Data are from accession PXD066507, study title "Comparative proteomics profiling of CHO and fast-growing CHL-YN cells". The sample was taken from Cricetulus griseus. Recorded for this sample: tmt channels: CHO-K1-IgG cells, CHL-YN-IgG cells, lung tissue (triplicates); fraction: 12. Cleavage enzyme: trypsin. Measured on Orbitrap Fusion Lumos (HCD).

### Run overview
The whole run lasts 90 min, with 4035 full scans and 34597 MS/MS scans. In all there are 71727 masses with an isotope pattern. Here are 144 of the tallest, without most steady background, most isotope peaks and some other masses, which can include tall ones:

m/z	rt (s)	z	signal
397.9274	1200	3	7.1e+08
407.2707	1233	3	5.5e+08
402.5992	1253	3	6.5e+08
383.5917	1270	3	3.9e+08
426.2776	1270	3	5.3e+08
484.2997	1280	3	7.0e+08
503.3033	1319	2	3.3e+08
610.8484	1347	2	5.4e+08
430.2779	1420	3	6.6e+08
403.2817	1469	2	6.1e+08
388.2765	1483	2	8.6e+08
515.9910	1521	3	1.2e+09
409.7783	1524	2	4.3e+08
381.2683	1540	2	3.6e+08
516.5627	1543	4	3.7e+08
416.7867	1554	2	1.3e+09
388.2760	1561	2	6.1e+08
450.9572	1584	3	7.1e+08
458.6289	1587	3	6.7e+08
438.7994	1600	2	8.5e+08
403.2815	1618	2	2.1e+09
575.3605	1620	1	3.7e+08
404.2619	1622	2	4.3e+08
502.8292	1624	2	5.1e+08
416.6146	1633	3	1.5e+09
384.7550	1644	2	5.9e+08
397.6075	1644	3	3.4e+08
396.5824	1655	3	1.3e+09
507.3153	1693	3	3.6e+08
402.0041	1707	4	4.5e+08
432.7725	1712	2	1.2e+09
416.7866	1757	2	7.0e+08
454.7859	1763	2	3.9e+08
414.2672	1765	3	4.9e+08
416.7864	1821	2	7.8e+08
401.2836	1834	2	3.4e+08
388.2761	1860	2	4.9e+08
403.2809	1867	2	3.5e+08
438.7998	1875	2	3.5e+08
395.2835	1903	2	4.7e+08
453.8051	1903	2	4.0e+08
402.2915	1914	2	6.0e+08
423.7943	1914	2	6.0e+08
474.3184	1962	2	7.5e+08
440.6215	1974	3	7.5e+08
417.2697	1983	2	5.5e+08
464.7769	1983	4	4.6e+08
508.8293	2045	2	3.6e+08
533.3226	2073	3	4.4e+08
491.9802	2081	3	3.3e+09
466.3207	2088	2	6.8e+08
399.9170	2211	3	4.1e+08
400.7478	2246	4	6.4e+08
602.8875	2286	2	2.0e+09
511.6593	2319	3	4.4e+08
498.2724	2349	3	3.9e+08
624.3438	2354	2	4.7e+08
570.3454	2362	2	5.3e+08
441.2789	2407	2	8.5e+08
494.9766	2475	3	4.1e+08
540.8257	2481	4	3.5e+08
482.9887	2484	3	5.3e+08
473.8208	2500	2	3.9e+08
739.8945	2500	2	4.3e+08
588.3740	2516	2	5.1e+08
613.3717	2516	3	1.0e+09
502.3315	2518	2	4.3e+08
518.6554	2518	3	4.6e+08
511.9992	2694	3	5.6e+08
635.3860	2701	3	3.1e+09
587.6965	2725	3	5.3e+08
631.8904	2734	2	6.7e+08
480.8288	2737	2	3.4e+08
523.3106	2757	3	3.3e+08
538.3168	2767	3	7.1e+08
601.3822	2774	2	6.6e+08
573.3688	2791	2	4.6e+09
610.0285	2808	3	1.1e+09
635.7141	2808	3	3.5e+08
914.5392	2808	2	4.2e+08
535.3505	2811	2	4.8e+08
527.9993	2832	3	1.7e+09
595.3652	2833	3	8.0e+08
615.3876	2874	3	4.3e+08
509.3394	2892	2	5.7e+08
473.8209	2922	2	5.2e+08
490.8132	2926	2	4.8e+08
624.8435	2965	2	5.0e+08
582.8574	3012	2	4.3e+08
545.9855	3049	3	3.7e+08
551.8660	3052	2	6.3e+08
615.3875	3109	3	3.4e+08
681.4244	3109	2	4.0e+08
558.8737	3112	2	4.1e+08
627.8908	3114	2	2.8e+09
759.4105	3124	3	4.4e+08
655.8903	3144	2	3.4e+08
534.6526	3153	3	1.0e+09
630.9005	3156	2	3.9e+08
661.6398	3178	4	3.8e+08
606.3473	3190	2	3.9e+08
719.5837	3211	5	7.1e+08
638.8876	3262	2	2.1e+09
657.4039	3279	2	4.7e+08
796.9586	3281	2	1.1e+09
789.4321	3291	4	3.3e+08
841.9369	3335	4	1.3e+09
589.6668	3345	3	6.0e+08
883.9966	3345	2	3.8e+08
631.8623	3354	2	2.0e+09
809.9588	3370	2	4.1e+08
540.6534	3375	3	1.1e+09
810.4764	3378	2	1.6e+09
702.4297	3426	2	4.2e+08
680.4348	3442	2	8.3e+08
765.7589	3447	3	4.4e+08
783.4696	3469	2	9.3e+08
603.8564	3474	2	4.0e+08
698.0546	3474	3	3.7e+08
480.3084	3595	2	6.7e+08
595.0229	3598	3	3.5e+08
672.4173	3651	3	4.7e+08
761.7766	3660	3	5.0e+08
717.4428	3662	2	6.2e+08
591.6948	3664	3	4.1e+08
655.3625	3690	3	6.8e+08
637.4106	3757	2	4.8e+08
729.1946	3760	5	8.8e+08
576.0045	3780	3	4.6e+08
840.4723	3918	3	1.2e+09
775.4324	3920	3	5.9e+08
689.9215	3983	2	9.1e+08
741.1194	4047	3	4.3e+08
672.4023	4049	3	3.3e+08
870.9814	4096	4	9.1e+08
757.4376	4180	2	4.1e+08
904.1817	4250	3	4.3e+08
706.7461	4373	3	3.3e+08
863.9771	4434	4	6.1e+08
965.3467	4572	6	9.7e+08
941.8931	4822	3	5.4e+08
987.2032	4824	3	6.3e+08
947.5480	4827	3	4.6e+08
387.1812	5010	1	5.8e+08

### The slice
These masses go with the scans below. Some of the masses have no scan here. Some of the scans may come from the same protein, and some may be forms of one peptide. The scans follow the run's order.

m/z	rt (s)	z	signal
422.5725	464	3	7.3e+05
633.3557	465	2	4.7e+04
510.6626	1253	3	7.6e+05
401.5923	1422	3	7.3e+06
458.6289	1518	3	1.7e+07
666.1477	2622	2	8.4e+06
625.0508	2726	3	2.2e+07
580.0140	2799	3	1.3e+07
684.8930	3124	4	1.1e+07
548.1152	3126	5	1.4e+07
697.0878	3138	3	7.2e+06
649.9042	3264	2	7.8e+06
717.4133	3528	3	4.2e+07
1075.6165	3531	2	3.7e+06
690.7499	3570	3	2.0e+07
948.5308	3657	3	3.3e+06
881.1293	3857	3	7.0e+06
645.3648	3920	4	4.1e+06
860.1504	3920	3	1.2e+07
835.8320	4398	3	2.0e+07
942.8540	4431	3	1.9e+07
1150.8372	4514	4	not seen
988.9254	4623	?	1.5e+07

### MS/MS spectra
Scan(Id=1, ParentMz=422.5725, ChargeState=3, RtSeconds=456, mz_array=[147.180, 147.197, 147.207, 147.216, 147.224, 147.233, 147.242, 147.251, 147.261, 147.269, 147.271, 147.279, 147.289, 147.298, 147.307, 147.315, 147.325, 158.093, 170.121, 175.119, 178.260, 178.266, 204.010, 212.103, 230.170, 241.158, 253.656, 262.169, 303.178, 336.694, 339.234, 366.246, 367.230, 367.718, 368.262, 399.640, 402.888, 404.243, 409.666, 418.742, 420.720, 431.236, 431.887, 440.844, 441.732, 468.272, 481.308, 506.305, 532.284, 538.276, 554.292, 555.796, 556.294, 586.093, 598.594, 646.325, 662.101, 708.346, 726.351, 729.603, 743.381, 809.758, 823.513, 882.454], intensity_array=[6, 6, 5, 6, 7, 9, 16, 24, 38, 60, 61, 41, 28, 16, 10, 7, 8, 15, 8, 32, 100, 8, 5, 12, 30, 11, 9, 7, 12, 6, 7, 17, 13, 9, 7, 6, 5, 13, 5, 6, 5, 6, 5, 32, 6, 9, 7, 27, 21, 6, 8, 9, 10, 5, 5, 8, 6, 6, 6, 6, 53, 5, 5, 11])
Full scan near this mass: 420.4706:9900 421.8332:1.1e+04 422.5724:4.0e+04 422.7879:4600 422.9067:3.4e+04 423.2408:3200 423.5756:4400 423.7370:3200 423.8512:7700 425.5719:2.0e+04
Matched peaks: y1-NH3+ 158.093, y1+ 175.119, tag ion 230.170, b2-NH3++ 253.656, b2++ 262.169, y2+ 303.178, a1+ 339.234, b1+ 367.230, b4++ 367.718, y3+ 431.236, y7-NH3++ 441.732, b2-NH3+ 506.305, y4+ 532.284, y5+ 646.325, y6-NH3+ 726.351, y6+ 743.381, y7-NH3+ 882.454
Putative peptide: [TMT6plex]-HRPNTQQR [firm]
Protein: Condensin complex subunit 1 (Ncapd2, A0A9J7GFE8)

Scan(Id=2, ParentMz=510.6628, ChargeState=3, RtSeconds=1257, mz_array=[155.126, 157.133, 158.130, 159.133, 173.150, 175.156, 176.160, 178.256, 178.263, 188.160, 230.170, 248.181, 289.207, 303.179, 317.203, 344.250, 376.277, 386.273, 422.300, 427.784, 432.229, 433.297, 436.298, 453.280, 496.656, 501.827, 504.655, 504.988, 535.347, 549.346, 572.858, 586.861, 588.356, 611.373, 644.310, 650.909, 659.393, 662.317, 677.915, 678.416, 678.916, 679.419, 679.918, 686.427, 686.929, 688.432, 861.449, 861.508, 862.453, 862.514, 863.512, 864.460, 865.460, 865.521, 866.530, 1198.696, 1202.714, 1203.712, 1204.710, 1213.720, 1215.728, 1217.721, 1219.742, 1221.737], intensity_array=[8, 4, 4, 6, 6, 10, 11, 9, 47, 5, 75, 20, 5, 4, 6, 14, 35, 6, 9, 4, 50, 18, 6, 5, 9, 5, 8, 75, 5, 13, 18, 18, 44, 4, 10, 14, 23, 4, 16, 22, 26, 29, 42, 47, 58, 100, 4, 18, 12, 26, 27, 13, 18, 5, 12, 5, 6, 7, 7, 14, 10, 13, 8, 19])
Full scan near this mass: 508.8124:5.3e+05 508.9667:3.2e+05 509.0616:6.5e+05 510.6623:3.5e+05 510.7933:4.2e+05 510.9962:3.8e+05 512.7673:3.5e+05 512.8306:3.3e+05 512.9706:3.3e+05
Matched peaks: tag ion 230.170, y1+ 376.277, b1+ 386.273, b4-NH3++ 427.784, y2+ 433.297, b4++ 436.298, prec-H2O+++ 504.655, prec-NH3+++ 504.988, y6-H2O++ 535.347, b6++ 549.346, y7++ 572.858, y4+ 659.393
Putative peptide: [TMT6plex]-RGAK[TMT6plex]PEGK[TMT6plex] [firm]
Protein: Condensin complex subunit 1 (Ncapd2, A0A9J7GFE8)

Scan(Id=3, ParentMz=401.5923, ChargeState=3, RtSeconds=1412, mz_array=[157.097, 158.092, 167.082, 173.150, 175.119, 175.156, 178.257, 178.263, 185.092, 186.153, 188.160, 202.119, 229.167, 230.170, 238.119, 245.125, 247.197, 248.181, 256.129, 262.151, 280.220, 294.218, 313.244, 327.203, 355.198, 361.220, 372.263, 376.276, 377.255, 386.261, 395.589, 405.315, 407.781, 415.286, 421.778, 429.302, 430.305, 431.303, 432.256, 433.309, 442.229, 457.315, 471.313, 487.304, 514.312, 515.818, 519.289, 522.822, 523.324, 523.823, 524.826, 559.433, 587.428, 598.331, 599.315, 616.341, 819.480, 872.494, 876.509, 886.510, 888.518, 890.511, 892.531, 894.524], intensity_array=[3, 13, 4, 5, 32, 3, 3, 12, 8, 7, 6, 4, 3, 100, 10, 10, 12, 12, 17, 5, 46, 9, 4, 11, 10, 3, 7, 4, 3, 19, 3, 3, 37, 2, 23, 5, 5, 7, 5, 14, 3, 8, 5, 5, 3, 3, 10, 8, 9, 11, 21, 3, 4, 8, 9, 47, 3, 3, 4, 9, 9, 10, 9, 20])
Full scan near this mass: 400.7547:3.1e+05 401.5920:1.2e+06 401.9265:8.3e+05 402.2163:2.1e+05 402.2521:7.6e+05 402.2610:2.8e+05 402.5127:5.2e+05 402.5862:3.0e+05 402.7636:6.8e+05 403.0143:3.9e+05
Matched peaks: y1-NH3+ 158.092, y1+ 175.119, tag ion 230.170, int(PSA-H2O) 238.119, y2-NH3+ 245.125, int(PSA) 256.129, y2+ 262.151, b1++ 294.218, int(PSAV) 355.198, y3+ 361.220, b3-H2O++ 377.255, b3++ 386.261, prec-H2O+++ 395.589, b4++ 421.778, y4+ 432.256, int(PSAVS) 442.229, b5++ 471.313, y5+ 519.289, a1+ 559.433, b1+ 587.428, y6-H2O+ 598.331, y6-NH3+ 599.315, y6+ 616.341
Putative peptide: [TMT6plex]-K[TMT6plex]PSAVSR [firm]
Protein: Condensin complex subunit 1 (Ncapd2, A0A9J7GFE8)

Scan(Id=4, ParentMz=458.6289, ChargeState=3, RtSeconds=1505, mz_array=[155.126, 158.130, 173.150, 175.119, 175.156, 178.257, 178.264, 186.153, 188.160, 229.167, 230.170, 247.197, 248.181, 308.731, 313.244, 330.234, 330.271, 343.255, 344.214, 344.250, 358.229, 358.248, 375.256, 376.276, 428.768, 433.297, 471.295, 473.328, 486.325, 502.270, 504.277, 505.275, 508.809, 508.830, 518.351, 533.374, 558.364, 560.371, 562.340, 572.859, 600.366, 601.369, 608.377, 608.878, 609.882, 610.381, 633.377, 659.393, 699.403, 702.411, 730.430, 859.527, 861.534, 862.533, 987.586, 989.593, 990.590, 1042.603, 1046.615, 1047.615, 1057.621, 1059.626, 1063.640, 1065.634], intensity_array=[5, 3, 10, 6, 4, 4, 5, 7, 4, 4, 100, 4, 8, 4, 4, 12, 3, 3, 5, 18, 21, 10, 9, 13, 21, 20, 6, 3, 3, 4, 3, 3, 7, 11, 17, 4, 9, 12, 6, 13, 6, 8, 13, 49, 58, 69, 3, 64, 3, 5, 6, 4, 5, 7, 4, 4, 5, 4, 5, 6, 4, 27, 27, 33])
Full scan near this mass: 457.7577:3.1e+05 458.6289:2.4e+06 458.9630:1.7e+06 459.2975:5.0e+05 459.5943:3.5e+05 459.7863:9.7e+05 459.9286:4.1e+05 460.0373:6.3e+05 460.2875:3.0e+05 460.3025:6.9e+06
Relative to scan 2, the neutral mass is about 156.10 Da lighter. Recurring here: that scan's y1+, y2+ and y4+. Moved by the same mass, divided by the ion's charge: scan 2's b4++ to 358.248 (b3++ here), b6++ to 471.295 (b5++ here).
Matched peaks: tag ion 230.170, a2+ 330.234, b2+ 358.229, b3++ 358.248, y1+ 376.276, y2+ 433.297, b5++ 471.295, y5++ 508.830, y3+ 562.340, y4+ 659.393
Putative peptide: [TMT6plex]-GAK[TMT6plex]PEGK[TMT6plex] [firm]
Protein: Condensin complex subunit 1 (Ncapd2, A0A9J7GFE8)

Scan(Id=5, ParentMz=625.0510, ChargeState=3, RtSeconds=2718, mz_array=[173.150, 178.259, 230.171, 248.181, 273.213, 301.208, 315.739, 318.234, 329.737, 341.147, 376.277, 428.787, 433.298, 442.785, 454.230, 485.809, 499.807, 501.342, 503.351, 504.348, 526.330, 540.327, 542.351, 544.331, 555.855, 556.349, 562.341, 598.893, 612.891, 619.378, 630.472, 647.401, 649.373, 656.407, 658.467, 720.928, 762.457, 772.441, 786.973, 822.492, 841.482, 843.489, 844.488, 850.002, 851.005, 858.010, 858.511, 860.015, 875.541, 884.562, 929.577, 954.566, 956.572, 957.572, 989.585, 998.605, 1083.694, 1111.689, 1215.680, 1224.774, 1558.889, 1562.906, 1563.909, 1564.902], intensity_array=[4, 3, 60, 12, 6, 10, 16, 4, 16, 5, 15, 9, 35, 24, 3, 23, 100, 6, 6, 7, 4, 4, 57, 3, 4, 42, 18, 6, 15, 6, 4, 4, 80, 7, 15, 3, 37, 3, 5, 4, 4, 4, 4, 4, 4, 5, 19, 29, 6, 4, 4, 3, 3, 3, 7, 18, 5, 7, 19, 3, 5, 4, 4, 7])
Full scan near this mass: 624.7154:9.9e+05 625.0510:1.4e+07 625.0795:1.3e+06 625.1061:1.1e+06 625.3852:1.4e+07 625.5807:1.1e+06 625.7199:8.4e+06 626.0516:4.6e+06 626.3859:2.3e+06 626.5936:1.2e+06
Matched peaks: tag ion 230.171, a1+ 273.213, b1+ 301.208, b2++ 329.737, int(PEN) 341.147, y1+ 376.277, y2+ 433.298, b4++ 442.785, int(PENI) 454.230, b5++ 499.807, y3-H2O+ 544.331, b6++ 556.349, y3+ 562.341, b7++ 612.891, prec-NH3+++ 619.378, a2+ 630.472, b8-H2O++ 647.401, y4+ 649.373, b8++ 656.407, b2+ 658.467, b9++ 720.928, y5+ 762.457, y10++ 786.973, y6-NH3+ 858.511, y6+ 875.541, b4+ 884.562, y7+ 989.585, b5+ 998.605, a6+ 1083.694, b6+ 1111.689, y9+ 1215.680, b7+ 1224.774
Putative peptide: [TMT6plex]-AK[TMT6plex]PENIISEGK[TMT6plex] [firm]
Protein: Sulfurtransferase (Mpst, A0A9J7FGE5)

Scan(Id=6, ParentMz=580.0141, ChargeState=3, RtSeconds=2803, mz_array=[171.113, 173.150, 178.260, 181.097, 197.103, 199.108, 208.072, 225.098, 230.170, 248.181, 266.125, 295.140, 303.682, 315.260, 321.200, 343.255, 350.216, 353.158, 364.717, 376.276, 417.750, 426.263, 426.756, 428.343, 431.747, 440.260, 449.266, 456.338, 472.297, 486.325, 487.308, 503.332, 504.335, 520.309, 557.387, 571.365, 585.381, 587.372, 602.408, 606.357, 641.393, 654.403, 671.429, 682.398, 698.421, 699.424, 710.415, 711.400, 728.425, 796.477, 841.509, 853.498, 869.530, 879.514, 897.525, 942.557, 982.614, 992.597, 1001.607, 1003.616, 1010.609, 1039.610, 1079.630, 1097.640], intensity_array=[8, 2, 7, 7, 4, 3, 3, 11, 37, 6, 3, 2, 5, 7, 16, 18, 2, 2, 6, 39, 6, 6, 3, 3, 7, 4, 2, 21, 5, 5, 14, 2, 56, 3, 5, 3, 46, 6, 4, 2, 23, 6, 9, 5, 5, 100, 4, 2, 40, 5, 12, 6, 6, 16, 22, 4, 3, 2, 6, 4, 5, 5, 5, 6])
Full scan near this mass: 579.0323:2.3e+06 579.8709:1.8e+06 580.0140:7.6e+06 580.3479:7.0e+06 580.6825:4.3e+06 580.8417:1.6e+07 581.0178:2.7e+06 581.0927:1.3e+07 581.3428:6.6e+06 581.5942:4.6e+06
Matched peaks: int(PT-CO) 171.113, int(PT-H2O) 181.097, int(SH-CO) 197.103, int(PT) 199.108, int(SH) 225.098, tag ion 230.170, int(HQ) 266.125, a1+ 315.260, y3++ 321.200, b1+ 343.255, int(SHQ) 353.158, y4++ 364.717, y1+ 376.276, a2+ 428.343, b2+ 456.338, y2-H2O+ 486.325, y2-NH3+ 487.308, y2+ 504.335, y7++ 520.309, a3+ 557.387, b3+ 585.381, y3+ 641.393, a4+ 671.429, b4-NH3+ 682.398, b4+ 699.424, y4-H2O+ 710.415, y4-NH3+ 711.400, y4+ 728.425, b5+ 796.477, y5+ 841.509, a6+ 869.530, b6-H2O+ 879.514, b6+ 897.525, y6+ 942.557, a7+ 982.614, b7-H2O+ 992.597, b7+ 1010.609, y7+ 1039.610, b8-H2O+ 1079.630, b8+ 1097.640
Putative peptide: [TMT6plex]-LLENPTISHQK[TMT6plex] [firm]
Protein: Condensin complex subunit 1 (Ncapd2, A0A9J7GFE8)

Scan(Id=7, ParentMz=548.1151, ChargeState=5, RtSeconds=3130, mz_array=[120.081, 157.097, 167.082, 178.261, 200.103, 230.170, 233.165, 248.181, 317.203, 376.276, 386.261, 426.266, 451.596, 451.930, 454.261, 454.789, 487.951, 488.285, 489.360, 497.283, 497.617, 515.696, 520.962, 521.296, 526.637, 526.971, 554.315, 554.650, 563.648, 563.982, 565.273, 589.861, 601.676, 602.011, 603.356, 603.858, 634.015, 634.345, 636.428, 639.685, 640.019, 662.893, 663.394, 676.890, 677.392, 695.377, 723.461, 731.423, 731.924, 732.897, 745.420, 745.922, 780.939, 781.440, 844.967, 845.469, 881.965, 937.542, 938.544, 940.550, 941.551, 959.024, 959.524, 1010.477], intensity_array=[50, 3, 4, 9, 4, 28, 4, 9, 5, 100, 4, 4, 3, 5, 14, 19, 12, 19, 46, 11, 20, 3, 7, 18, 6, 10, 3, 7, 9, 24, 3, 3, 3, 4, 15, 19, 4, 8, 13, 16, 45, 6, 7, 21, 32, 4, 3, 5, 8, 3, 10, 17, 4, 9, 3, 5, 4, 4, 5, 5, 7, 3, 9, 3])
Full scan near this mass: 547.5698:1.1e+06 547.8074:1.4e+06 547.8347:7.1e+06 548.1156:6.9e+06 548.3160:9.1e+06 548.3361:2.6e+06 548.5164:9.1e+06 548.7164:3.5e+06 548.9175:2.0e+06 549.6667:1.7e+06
Matched peaks: imm. F 120.081, int(AQ) 200.103, tag ion 230.170, b1+ 317.203, y1+ 376.276, a2+ 426.266, b8+++ 451.596, b8+++ iso1 451.930, b2+ 454.261, b4++ 454.789, y2+ 489.360, b9+++ 497.283, b9+++ iso1 497.617, b10+++ 520.962, b11+++ 563.648, b7++ 603.356, b7++ iso1 603.858, y3+ 636.428, b13+++ 639.685, b8++ 676.890, b8++ iso1 677.392, y4+ 723.461, b9++ 745.420, b9++ iso1 745.922, b10++ 780.939, b11++ 844.967, b11++ iso1 845.469, b13++ 959.024
Putative peptide: [TMT6plex]-SHPK[TMT6plex]PAEFHAQLDPSFIK[TMT6plex] [firm]
Protein: Sulfurtransferase (Mpst, A0A9J7FGE5)

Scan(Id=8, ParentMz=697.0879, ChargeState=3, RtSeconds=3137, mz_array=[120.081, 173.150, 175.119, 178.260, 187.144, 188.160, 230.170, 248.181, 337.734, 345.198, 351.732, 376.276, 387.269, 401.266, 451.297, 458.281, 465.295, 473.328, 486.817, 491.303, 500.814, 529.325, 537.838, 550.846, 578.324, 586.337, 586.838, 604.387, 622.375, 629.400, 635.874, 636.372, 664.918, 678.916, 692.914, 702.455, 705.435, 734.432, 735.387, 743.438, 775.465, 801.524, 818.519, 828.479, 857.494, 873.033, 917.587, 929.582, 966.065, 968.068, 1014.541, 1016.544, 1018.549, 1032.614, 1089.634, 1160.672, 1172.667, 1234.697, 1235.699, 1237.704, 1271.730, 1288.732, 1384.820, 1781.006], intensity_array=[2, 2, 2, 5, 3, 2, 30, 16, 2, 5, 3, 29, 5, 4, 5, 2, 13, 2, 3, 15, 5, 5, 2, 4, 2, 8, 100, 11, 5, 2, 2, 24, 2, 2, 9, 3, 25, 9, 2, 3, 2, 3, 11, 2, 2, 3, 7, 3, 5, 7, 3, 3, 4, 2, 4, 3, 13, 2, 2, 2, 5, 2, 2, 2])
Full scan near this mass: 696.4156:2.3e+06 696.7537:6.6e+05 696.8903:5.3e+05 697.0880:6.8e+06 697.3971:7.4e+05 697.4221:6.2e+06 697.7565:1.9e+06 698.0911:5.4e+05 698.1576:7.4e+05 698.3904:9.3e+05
Matched peaks: tag ion 230.170, b1+ 345.198, b2++ 351.732, y1+ 376.276, b3++ 401.266, b4++ 465.295, y2+ 491.303, b5++ 500.814, b6++ 529.325, b7-NH3++ 578.324, b7++ 586.838, y3+ 604.387, b8++ 636.372, b9++ 692.914, b2+ 702.455, y4+ 705.435, b10-H2O++ 734.432, b10++ 743.438, b3+ 801.524, y5+ 818.519, b12++ 857.494, y12++ 873.033, y6+ 917.587, b4+ 929.582, y7+ 1032.614, y8+ 1089.634, y9+ 1160.672, b7+ 1172.667, b8+ 1271.730, y10+ 1288.732, b9+ 1384.820
Putative peptide: [TMT6plex]-DK[TMT6plex]VQAGDVITIDK[TMT6plex] [firm]
Protein: RuvB-like helicase (I79_016646, G3HZY1)

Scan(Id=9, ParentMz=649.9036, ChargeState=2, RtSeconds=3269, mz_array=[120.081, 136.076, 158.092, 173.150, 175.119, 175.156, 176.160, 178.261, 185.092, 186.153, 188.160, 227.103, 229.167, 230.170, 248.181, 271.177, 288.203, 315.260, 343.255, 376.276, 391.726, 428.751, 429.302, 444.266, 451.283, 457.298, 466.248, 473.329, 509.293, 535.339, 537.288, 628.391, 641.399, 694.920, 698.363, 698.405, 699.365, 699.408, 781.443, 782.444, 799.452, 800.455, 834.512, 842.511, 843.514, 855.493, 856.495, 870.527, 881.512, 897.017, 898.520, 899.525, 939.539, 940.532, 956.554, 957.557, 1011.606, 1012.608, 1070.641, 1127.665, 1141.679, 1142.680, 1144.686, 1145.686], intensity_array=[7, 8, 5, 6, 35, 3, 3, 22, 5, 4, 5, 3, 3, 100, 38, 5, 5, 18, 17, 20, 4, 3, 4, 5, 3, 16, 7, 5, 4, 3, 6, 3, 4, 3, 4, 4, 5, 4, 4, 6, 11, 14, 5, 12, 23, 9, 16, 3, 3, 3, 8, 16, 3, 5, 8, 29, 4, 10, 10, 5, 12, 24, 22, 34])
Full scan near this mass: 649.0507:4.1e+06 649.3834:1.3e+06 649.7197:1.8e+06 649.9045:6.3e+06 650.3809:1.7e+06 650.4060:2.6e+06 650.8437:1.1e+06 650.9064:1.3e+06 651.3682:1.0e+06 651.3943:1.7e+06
Matched peaks: y1-NH3+ 158.092, y1+ 175.119, tag ion 230.170, y2-NH3+ 271.177, y2+ 288.203, a1+ 315.260, b1+ 343.255, a2+ 429.302, b2+ 457.298, b5+ 698.405, b6-H2O+ 781.443, b6+ 799.452, y8+ 842.511, a7+ 870.527, b7+ 898.520, y9+ 956.554, b8+ 1011.606
Putative peptide: [TMT6plex]-INPSGTVLLR [firm]
Protein: Alpha-galactosidase (Gla, A0A8C2QMJ7)

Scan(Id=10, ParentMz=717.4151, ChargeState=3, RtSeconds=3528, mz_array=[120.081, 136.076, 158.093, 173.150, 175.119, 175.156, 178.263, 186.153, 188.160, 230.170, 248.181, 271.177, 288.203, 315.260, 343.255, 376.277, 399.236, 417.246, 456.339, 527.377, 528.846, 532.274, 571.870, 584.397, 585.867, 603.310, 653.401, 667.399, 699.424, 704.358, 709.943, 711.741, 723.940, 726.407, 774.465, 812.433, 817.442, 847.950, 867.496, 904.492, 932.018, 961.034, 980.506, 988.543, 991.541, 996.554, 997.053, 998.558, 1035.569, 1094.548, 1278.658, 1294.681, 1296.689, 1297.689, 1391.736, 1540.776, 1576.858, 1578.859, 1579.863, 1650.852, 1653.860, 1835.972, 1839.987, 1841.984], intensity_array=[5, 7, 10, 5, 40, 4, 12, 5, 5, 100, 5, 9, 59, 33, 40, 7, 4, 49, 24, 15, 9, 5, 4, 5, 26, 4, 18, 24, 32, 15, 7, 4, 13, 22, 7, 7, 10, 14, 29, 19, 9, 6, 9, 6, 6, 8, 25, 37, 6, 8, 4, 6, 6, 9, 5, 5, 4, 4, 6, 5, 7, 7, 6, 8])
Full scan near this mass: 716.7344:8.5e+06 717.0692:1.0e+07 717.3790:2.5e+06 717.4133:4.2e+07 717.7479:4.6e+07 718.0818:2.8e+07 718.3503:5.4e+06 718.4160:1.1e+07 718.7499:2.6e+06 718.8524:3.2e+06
Matched peaks: imm. Y 136.076, y1-NH3+ 158.093, y1+ 175.119, tag ion 230.170, y2-NH3+ 271.177, y2+ 288.203, a1+ 315.260, b1+ 343.255, y3-H2O+ 399.236, y3+ 417.246, b2+ 456.339, b3+ 527.377, b6++ 528.846, y4+ 532.274, b4+ 584.397, b7++ 585.867, y5+ 603.310, b8++ 667.399, b5+ 699.424, y6+ 704.358, prec-NH3+++ 711.741, b9++ 723.940, y10++ 726.407, b10++ 774.465, y12++ 812.433, y7+ 817.442, y13++ 847.950, b12++ 867.496, y14++ 904.492, b13++ 932.018, y8+ 980.506, y9+ 1094.548
Putative peptide: [TMT6plex]-ILAGDK[TMT6plex]NYITADELR [firm]
Protein: Actinin, alpha 1 (Actn1, A0A8C2M8H1)

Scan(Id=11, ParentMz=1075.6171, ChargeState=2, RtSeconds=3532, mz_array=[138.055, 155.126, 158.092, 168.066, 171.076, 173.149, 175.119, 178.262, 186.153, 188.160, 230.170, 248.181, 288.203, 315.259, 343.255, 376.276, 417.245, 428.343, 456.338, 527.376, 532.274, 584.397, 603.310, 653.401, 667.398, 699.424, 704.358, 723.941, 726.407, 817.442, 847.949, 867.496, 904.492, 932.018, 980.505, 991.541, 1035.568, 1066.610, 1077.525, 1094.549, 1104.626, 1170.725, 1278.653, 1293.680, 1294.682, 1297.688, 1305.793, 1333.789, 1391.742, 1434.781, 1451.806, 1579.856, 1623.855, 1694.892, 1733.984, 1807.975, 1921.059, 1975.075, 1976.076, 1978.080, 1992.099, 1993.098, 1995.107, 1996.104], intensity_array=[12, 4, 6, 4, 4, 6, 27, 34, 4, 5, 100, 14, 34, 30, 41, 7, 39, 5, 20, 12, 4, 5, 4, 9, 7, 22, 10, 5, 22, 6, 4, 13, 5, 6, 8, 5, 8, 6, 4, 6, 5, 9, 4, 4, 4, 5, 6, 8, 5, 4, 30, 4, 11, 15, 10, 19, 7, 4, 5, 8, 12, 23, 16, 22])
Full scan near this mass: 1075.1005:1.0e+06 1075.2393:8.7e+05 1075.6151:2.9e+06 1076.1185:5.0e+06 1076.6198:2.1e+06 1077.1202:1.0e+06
Same neutral mass as scan 10, in a different charge state and at about the same time. Recurring here: scan 10's y5+, y6+, y7+, y8+, y9+, y10++, y13++ and y14++.
Matched peaks: y1-NH3+ 158.092, y1+ 175.119, tag ion 230.170, y2+ 288.203, a1+ 315.259, b1+ 343.255, y3+ 417.245, a2+ 428.343, b2+ 456.338, b3+ 527.376, y4+ 532.274, b4+ 584.397, y5+ 603.310, b8++ 667.398, b5+ 699.424, y6+ 704.358, b9++ 723.941, y10++ 726.407, y7+ 817.442, y13++ 847.949, b12++ 867.496, y14++ 904.492, b13++ 932.018, y8+ 980.505, prec-H2O++ 1066.610, y9-NH3+ 1077.525, y9+ 1094.549, b7+ 1170.725, a8+ 1305.793, b8+ 1333.789, y10-NH3+ 1434.781, y10+ 1451.806, y12+ 1623.855, y13+ 1694.892, b12+ 1733.984, y14+ 1807.975
Putative peptide: [TMT6plex]-ILAGDK[TMT6plex]NYITADELR [firm]
Protein: Actinin, alpha 1 (Actn1, A0A8C2M8H1)

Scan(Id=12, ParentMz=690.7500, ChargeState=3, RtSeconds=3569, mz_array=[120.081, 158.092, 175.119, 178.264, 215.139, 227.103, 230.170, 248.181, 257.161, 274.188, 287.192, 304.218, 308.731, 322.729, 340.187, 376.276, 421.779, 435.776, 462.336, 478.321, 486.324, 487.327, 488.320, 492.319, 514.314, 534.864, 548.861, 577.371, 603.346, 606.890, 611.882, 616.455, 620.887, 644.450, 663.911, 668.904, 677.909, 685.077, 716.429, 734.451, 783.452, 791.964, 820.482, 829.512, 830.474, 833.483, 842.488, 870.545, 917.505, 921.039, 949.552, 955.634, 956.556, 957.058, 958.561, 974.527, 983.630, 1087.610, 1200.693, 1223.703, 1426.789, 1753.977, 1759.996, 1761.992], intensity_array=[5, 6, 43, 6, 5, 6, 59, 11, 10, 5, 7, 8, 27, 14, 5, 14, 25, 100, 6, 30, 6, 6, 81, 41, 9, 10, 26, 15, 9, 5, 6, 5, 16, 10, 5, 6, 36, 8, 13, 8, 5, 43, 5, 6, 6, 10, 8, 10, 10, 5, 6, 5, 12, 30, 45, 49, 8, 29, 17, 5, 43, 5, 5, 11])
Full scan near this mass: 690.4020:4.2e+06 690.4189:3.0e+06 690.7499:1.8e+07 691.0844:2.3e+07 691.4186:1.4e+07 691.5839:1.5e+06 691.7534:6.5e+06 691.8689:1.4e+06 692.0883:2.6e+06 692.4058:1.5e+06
Matched peaks: y1-NH3+ 158.092, y1+ 175.119, int(TL) 215.139, int(PE) 227.103, tag ion 230.170, y2-NH3+ 257.161, y2+ 274.188, b1+ 287.192, b2++ 322.729, int(PEI) 340.187, b4++ 435.776, y4+ 488.320, b5++ 492.319, b6++ 548.861, b7++ 577.371, y5+ 603.346, b8-H2O++ 611.882, a2+ 616.455, b8++ 620.887, b2+ 644.450, b9-H2O++ 668.904, b9++ 677.909, prec-NH3+++ 685.077, y6+ 716.429, b10++ 734.451, b11-NH3++ 783.452, b11++ 791.964, y7+ 830.474, b12-H2O++ 833.483, b12++ 842.488, b4+ 870.545, y8+ 917.505, a5+ 955.634, y9+ 974.527, b5+ 983.630, y10+ 1087.610, y11+ 1200.693, y13+ 1426.789
Putative peptide: [TMT6plex]-GK[TMT6plex]PEIIGSNLDTLVR [firm]
Protein: Condensin complex subunit 1 (Ncapd2, A0A9J7GFE8)

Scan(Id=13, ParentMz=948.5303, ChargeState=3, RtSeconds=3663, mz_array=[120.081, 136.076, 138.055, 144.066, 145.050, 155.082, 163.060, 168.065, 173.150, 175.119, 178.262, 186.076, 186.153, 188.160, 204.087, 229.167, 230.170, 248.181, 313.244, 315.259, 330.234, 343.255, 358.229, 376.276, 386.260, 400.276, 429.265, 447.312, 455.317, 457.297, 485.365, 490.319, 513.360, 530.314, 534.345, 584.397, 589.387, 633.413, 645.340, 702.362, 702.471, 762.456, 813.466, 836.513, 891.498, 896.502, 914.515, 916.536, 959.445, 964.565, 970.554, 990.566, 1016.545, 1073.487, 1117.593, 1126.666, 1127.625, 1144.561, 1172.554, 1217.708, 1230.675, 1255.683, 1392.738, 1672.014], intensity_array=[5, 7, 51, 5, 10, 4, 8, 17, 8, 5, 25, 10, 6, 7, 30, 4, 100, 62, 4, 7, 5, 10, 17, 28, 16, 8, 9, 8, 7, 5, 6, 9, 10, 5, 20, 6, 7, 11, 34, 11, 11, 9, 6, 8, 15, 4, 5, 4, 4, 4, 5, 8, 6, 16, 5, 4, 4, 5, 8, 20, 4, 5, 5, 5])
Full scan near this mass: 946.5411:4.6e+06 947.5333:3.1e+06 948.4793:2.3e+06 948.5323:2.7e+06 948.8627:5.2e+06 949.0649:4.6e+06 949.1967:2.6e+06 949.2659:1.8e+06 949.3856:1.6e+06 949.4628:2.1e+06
Matched peaks: imm. F 120.081, tag ion 230.170, a1+ 330.234, b1+ 358.229, y1+ 376.276, b2+ 429.265, y2+ 490.319, b3+ 530.314, y3+ 589.387, b4+ 645.340, b5+ 702.362, y4+ 702.471, y11++ 836.513, b7+ 959.445, y6+ 964.565, b8+ 1073.487, a9+ 1144.561, b9+ 1172.554, y9+ 1217.708, y11+ 1672.014
Putative peptide: [TMT6plex]-QATDGPC[Carbamidomethyl]NVPK[TMT6plex]PGVFDLVNK[TMT6plex] [firm]
Protein: Enoyl-CoA delta isomerase 2 (H671_3g10498, A0A061I6T9)

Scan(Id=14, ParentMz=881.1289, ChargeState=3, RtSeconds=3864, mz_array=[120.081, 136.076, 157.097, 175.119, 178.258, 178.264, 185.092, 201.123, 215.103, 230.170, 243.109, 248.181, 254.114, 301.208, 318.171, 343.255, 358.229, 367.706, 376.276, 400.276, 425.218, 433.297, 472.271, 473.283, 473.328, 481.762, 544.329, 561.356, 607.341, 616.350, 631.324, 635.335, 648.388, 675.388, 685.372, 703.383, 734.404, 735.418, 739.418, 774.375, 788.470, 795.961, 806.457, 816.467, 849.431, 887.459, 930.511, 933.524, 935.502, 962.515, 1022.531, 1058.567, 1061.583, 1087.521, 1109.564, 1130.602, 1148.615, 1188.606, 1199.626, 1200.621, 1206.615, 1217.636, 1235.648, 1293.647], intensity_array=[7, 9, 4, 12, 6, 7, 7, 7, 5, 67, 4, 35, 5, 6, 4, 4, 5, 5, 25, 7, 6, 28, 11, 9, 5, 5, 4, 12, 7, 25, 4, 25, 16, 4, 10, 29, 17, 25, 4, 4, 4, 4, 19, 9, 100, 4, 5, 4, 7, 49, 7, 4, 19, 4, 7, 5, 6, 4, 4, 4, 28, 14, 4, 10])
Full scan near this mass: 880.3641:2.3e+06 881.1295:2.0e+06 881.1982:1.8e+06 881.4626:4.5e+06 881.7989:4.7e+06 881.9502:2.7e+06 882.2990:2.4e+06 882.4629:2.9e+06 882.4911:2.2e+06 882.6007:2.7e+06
Matched peaks: imm. Y 136.076, int(SP-CO) 157.097, int(SP) 185.092, int(SL) 201.123, int(VD) 215.103, tag ion 230.170, b1+ 358.229, y1+ 376.276, y2+ 433.297, b2+ 472.271, y3-NH3+ 544.329, y3+ 561.356, a3+ 607.341, b3+ 635.335, y4+ 648.388, b4+ 734.404, y5+ 735.418, y6+ 806.457, b5+ 849.431, y7+ 935.502, b6+ 962.515, y8+ 1022.531, b7+ 1061.583, y9+ 1109.564, b8-H2O+ 1130.602, b8+ 1148.615, y10-H2O+ 1188.606, y10+ 1206.615, b9-H2O+ 1217.636, b9+ 1235.648, y11+ 1293.647
Putative peptide: [TMT6plex]-QNYVDLVSSLSPSSEASSQGK[TMT6plex] [firm]
Protein: Enoyl-CoA delta isomerase 2 (H671_3g10498, A0A061I6T9)

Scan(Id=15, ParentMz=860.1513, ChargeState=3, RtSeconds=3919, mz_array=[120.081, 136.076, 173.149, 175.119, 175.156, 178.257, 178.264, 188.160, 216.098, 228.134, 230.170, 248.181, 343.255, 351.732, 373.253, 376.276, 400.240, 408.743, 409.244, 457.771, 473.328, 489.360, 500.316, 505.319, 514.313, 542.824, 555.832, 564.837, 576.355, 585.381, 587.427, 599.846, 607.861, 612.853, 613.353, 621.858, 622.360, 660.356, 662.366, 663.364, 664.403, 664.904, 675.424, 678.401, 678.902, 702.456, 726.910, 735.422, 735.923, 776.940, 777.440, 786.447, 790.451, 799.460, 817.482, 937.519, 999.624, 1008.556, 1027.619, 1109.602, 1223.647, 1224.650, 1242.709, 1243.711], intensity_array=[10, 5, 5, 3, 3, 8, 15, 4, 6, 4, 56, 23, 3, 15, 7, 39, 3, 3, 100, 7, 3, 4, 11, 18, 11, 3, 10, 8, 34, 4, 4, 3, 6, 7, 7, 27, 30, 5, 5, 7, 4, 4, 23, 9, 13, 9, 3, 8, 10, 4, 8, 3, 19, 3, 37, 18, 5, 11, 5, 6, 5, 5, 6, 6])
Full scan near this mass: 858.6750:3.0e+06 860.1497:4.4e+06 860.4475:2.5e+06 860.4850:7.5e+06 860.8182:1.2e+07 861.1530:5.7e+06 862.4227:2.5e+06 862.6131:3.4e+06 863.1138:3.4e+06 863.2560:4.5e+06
Matched peaks: imm. F 120.081, int(TN) 216.098, int(NL) 228.134, tag ion 230.170, b2++ 351.732, y1+ 376.276, b3-H2O++ 400.240, b3++ 409.244, b4++ 457.771, y2+ 505.319, b5++ 514.313, b6-H2O++ 555.832, b6++ 564.837, y3+ 576.355, b1+ 587.427, b7-H2O++ 612.853, b7-H2O++ iso1 613.353, b7++ 621.858, b7++ iso1 622.360, y10-NH3++ 660.356, y4+ 675.424, b8++ 678.401, b8++ iso1 678.902, b2+ 702.456, b9-NH3++ 726.910, b9++ 735.422, b9++ iso1 735.923, b10-H2O++ 776.940, y5+ 790.451, b3+ 817.482, y6+ 937.519, a5+ 999.624, y7+ 1008.556, b5+ 1027.619, y8+ 1109.602, y9+ 1223.647, y9+ iso1 1224.650, b7+ 1242.709, b7+ iso1 1243.711
Putative peptide: [TMT6plex]-K[TMT6plex]DDPLTNLNTAFDVAEK[TMT6plex] [firm]
Protein: Actinin, alpha 1 (Actn1, A0A8C2M8H1)

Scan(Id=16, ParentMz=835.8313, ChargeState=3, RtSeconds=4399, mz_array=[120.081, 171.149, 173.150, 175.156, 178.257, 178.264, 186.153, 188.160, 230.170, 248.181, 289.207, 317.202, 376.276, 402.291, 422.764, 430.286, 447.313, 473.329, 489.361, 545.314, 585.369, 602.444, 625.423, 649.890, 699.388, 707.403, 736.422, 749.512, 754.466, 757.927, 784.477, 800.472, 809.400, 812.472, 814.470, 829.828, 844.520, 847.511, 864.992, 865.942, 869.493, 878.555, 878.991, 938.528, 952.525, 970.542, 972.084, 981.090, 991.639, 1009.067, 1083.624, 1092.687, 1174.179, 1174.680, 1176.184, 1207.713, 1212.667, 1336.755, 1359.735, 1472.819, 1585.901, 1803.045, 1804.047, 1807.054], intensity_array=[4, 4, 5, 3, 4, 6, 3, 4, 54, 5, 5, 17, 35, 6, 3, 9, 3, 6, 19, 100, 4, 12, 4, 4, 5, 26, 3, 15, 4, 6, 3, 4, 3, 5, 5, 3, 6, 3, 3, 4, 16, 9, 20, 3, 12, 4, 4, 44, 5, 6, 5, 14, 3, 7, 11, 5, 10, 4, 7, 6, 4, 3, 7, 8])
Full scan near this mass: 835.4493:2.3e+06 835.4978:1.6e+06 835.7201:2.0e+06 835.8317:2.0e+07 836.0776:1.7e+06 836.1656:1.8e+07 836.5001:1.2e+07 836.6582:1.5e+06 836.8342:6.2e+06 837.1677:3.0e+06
Matched peaks: imm. F 120.081, tag ion 230.170, a1+ 289.207, b1+ 317.202, y1+ 376.276, a2+ 402.291, b2+ 430.286, y2+ 489.361, b3+ 545.314, b7++ 585.369, y3+ 602.444, int(PGLK[TMT6plex]) 625.423, b8++ 649.890, b5+ 699.388, b9++ 707.403, y4+ 749.512, int(PGLK[TMT6plex]E) 754.466, b10++ 757.927, a6+ 784.477, b6+ 812.472, b11++ 814.470, prec-H2O+++ 829.828, y10++ 847.511, int(PGLK[TMT6plex]ED) 869.493, y5+ 878.555, b12++ 878.991, b13++ 952.525, y13-H2O++ 972.084, y13++ 981.090, y6+ 991.639, b14++ 1009.067, y7+ 1092.687, y8+ 1207.713, y9+ 1336.755
Putative peptide: [TMT6plex]-SIDPGLK[TMT6plex]EDTLEFLIK[TMT6plex] [firm]
Protein: Condensin complex subunit 1 (Ncapd2, A0A9J7GFE8)

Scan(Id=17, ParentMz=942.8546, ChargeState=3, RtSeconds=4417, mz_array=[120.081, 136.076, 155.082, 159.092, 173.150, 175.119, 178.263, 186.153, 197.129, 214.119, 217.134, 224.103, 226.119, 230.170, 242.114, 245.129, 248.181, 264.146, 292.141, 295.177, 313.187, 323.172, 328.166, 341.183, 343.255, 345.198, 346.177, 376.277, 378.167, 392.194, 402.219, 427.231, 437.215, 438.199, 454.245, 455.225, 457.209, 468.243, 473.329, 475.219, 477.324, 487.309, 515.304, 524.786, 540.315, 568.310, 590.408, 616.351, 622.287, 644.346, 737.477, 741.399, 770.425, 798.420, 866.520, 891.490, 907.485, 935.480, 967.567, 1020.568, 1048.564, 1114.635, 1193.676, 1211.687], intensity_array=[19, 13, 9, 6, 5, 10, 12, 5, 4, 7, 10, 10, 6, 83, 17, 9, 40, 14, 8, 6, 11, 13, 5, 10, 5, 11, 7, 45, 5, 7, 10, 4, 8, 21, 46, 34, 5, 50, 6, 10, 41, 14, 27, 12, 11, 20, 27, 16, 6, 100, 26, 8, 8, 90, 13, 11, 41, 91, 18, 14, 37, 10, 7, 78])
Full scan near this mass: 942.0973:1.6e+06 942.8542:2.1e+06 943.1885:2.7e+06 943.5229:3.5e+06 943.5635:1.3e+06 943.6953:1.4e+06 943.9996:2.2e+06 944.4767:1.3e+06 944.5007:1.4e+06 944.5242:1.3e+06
Matched peaks: imm. F 120.081, int(PG) 155.082, int(VN) 214.119, int(PF-CO) 217.134, int(PGS-H2O) 224.103, tag ion 230.170, int(PGS) 242.114, int(PF) 245.129, int(PGH) 292.141, int(PFT-H2O) 328.166, int(PGSV) 341.183, b1+ 345.198, int(PFT) 346.177, y1+ 376.277, int(FTE) 378.167, b2+ 402.219, int(PGSVN) 455.225, b7++ 468.243, int(PFTE) 475.219, y2+ 477.324, a3+ 487.309, b3+ 515.304, b8++ 524.786, int(PGSVNI) 568.310, y3+ 590.408, a4+ 616.351, int(PFTEF) 622.287, b4+ 644.346, y4+ 737.477, b5+ 741.399, a6+ 770.425, b6+ 798.420, y5+ 866.520, a7+ 907.485, b7+ 935.480, y6+ 967.567, a8+ 1020.568, b8+ 1048.564, y7+ 1114.635, y8-H2O+ 1193.676, y8+ 1211.687
Putative peptide: [TMT6plex]-DGIEPGHIPGSVNIPFTEFLTK[TMT6plex] [firm]
Protein: Sulfurtransferase (Mpst, A0A9J7FGE5)

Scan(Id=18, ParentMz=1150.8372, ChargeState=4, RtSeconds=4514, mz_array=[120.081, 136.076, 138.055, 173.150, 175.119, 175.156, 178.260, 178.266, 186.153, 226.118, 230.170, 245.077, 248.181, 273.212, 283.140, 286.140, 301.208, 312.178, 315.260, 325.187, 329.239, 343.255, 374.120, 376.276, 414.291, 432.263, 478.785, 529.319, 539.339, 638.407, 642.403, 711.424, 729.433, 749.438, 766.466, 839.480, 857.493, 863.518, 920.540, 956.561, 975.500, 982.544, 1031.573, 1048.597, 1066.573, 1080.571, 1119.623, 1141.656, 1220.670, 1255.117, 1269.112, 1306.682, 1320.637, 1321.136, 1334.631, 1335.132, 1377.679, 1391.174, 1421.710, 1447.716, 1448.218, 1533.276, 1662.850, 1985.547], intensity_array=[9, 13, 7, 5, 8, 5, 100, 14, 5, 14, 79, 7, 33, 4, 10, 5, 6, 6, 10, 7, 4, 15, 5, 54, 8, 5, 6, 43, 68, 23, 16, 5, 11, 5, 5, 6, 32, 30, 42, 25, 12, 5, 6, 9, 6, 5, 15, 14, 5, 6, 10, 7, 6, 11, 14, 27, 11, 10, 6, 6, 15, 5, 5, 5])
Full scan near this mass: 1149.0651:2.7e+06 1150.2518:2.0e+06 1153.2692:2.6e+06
Matched peaks: imm. Y 136.076, tag ion 230.170, int(QGP) 283.140, int(GID) 286.140, int(PQV) 325.187, b1+ 329.239, int(DEE) 374.120, y1+ 376.276, y5++ 432.263, y2+ 539.339, y3+ 638.407, y4-NH3+ 749.438, y4+ 766.466, y5+ 863.518, y6+ 920.540, y7+ 1048.597, y9+ 1306.682, y10+ 1421.710
Putative peptide: [TMT6plex]-VADISQVYTQNAEMRLLGC[Carbamidomethyl]C[Carbamidomethyl]MILIGIDEEQGPQVYK[TMT6plex] [good]
Protein: a variant or close relative of Proteasome subunit alpha type (H671_5g14943, A0A061I019)

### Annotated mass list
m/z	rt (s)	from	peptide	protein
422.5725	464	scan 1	[TMT6plex]-HRPNTQQR	Ncapd2
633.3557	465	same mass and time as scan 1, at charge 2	[TMT6plex]-HRPNTQQR	Ncapd2
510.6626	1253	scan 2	[TMT6plex]-RGAK[TMT6plex]PEGK[TMT6plex]	Ncapd2
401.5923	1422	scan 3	[TMT6plex]-K[TMT6plex]PSAVSR	Ncapd2
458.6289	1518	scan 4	[TMT6plex]-GAK[TMT6plex]PEGK[TMT6plex]	Ncapd2
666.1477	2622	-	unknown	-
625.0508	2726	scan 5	[TMT6plex]-AK[TMT6plex]PENIISEGK[TMT6plex]	Mpst
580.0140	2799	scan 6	[TMT6plex]-LLENPTISHQK[TMT6plex]	Ncapd2
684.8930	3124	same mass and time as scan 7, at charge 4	[TMT6plex]-SHPK[TMT6plex]PAEFHAQLDPSFIK[TMT6plex]	Mpst
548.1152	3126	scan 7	[TMT6plex]-SHPK[TMT6plex]PAEFHAQLDPSFIK[TMT6plex]	Mpst
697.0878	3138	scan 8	[TMT6plex]-DK[TMT6plex]VQAGDVITIDK[TMT6plex]	RuvB-like helicase (G3HZY1)
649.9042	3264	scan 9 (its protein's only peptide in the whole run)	[TMT6plex]-INPSGTVLLR	Gla (rests on one peptide)
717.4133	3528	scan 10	[TMT6plex]-ILAGDK[TMT6plex]NYITADELR	Actn1
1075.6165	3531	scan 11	[TMT6plex]-ILAGDK[TMT6plex]NYITADELR	Actn1
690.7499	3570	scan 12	[TMT6plex]-GK[TMT6plex]PEIIGSNLDTLVR	Ncapd2
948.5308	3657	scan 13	[TMT6plex]-QATDGPC[Carbamidomethyl]NVPK[TMT6plex]PGVFDLVNK[TMT6plex]	Enoyl-CoA delta isomerase 2 (A0A061I6T9)
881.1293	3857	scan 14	[TMT6plex]-QNYVDLVSSLSPSSEASSQGK[TMT6plex]	Enoyl-CoA delta isomerase 2 (A0A061I6T9)
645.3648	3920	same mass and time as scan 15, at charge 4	[TMT6plex]-K[TMT6plex]DDPLTNLNTAFDVAEK[TMT6plex]	Actn1
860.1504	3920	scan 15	[TMT6plex]-K[TMT6plex]DDPLTNLNTAFDVAEK[TMT6plex]	Actn1
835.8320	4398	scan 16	[TMT6plex]-SIDPGLK[TMT6plex]EDTLEFLIK[TMT6plex]	Ncapd2
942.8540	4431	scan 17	[TMT6plex]-DGIEPGHIPGSVNIPFTEFLTK[TMT6plex]	Mpst
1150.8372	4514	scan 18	[TMT6plex]-VADISQVYTQNAEMRLLGC[Carbamidomethyl]C[Carbamidomethyl]MILIGIDEEQGPQVYK[TMT6plex]	a variant or close relative of Proteasome subunit alpha type (A0A061I019)
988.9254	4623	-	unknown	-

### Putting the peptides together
- Scans 1, 2, 3, 4, 6, 12 and 16: 7 peptides of Condensin complex subunit 1 (Ncapd2, A0A9J7GFE8). These scans cover residues 72-87, 205-215, 775-789, 1262-1269, 1308-1314 and 1338-1345 of its 1391 residues.
- Scans 5, 7 and 17: 3 peptides of Sulfurtransferase (Mpst, A0A9J7FGE5). These scans cover residues 193-210, 244-265 and 329-339 of its 343 residues.
- Scans 10, 11 and 15: 2 peptides of Actinin, alpha 1 (Actn1, A0A8C2M8H1). These scans cover residues 198-214 and 857-871 of its 914 residues.
- Scans 13 and 14: 2 peptides of Enoyl-CoA delta isomerase 2 (H671_3g10498, A0A061I6T9). These scans cover residues 120-139 and 158-178 of its 442 residues.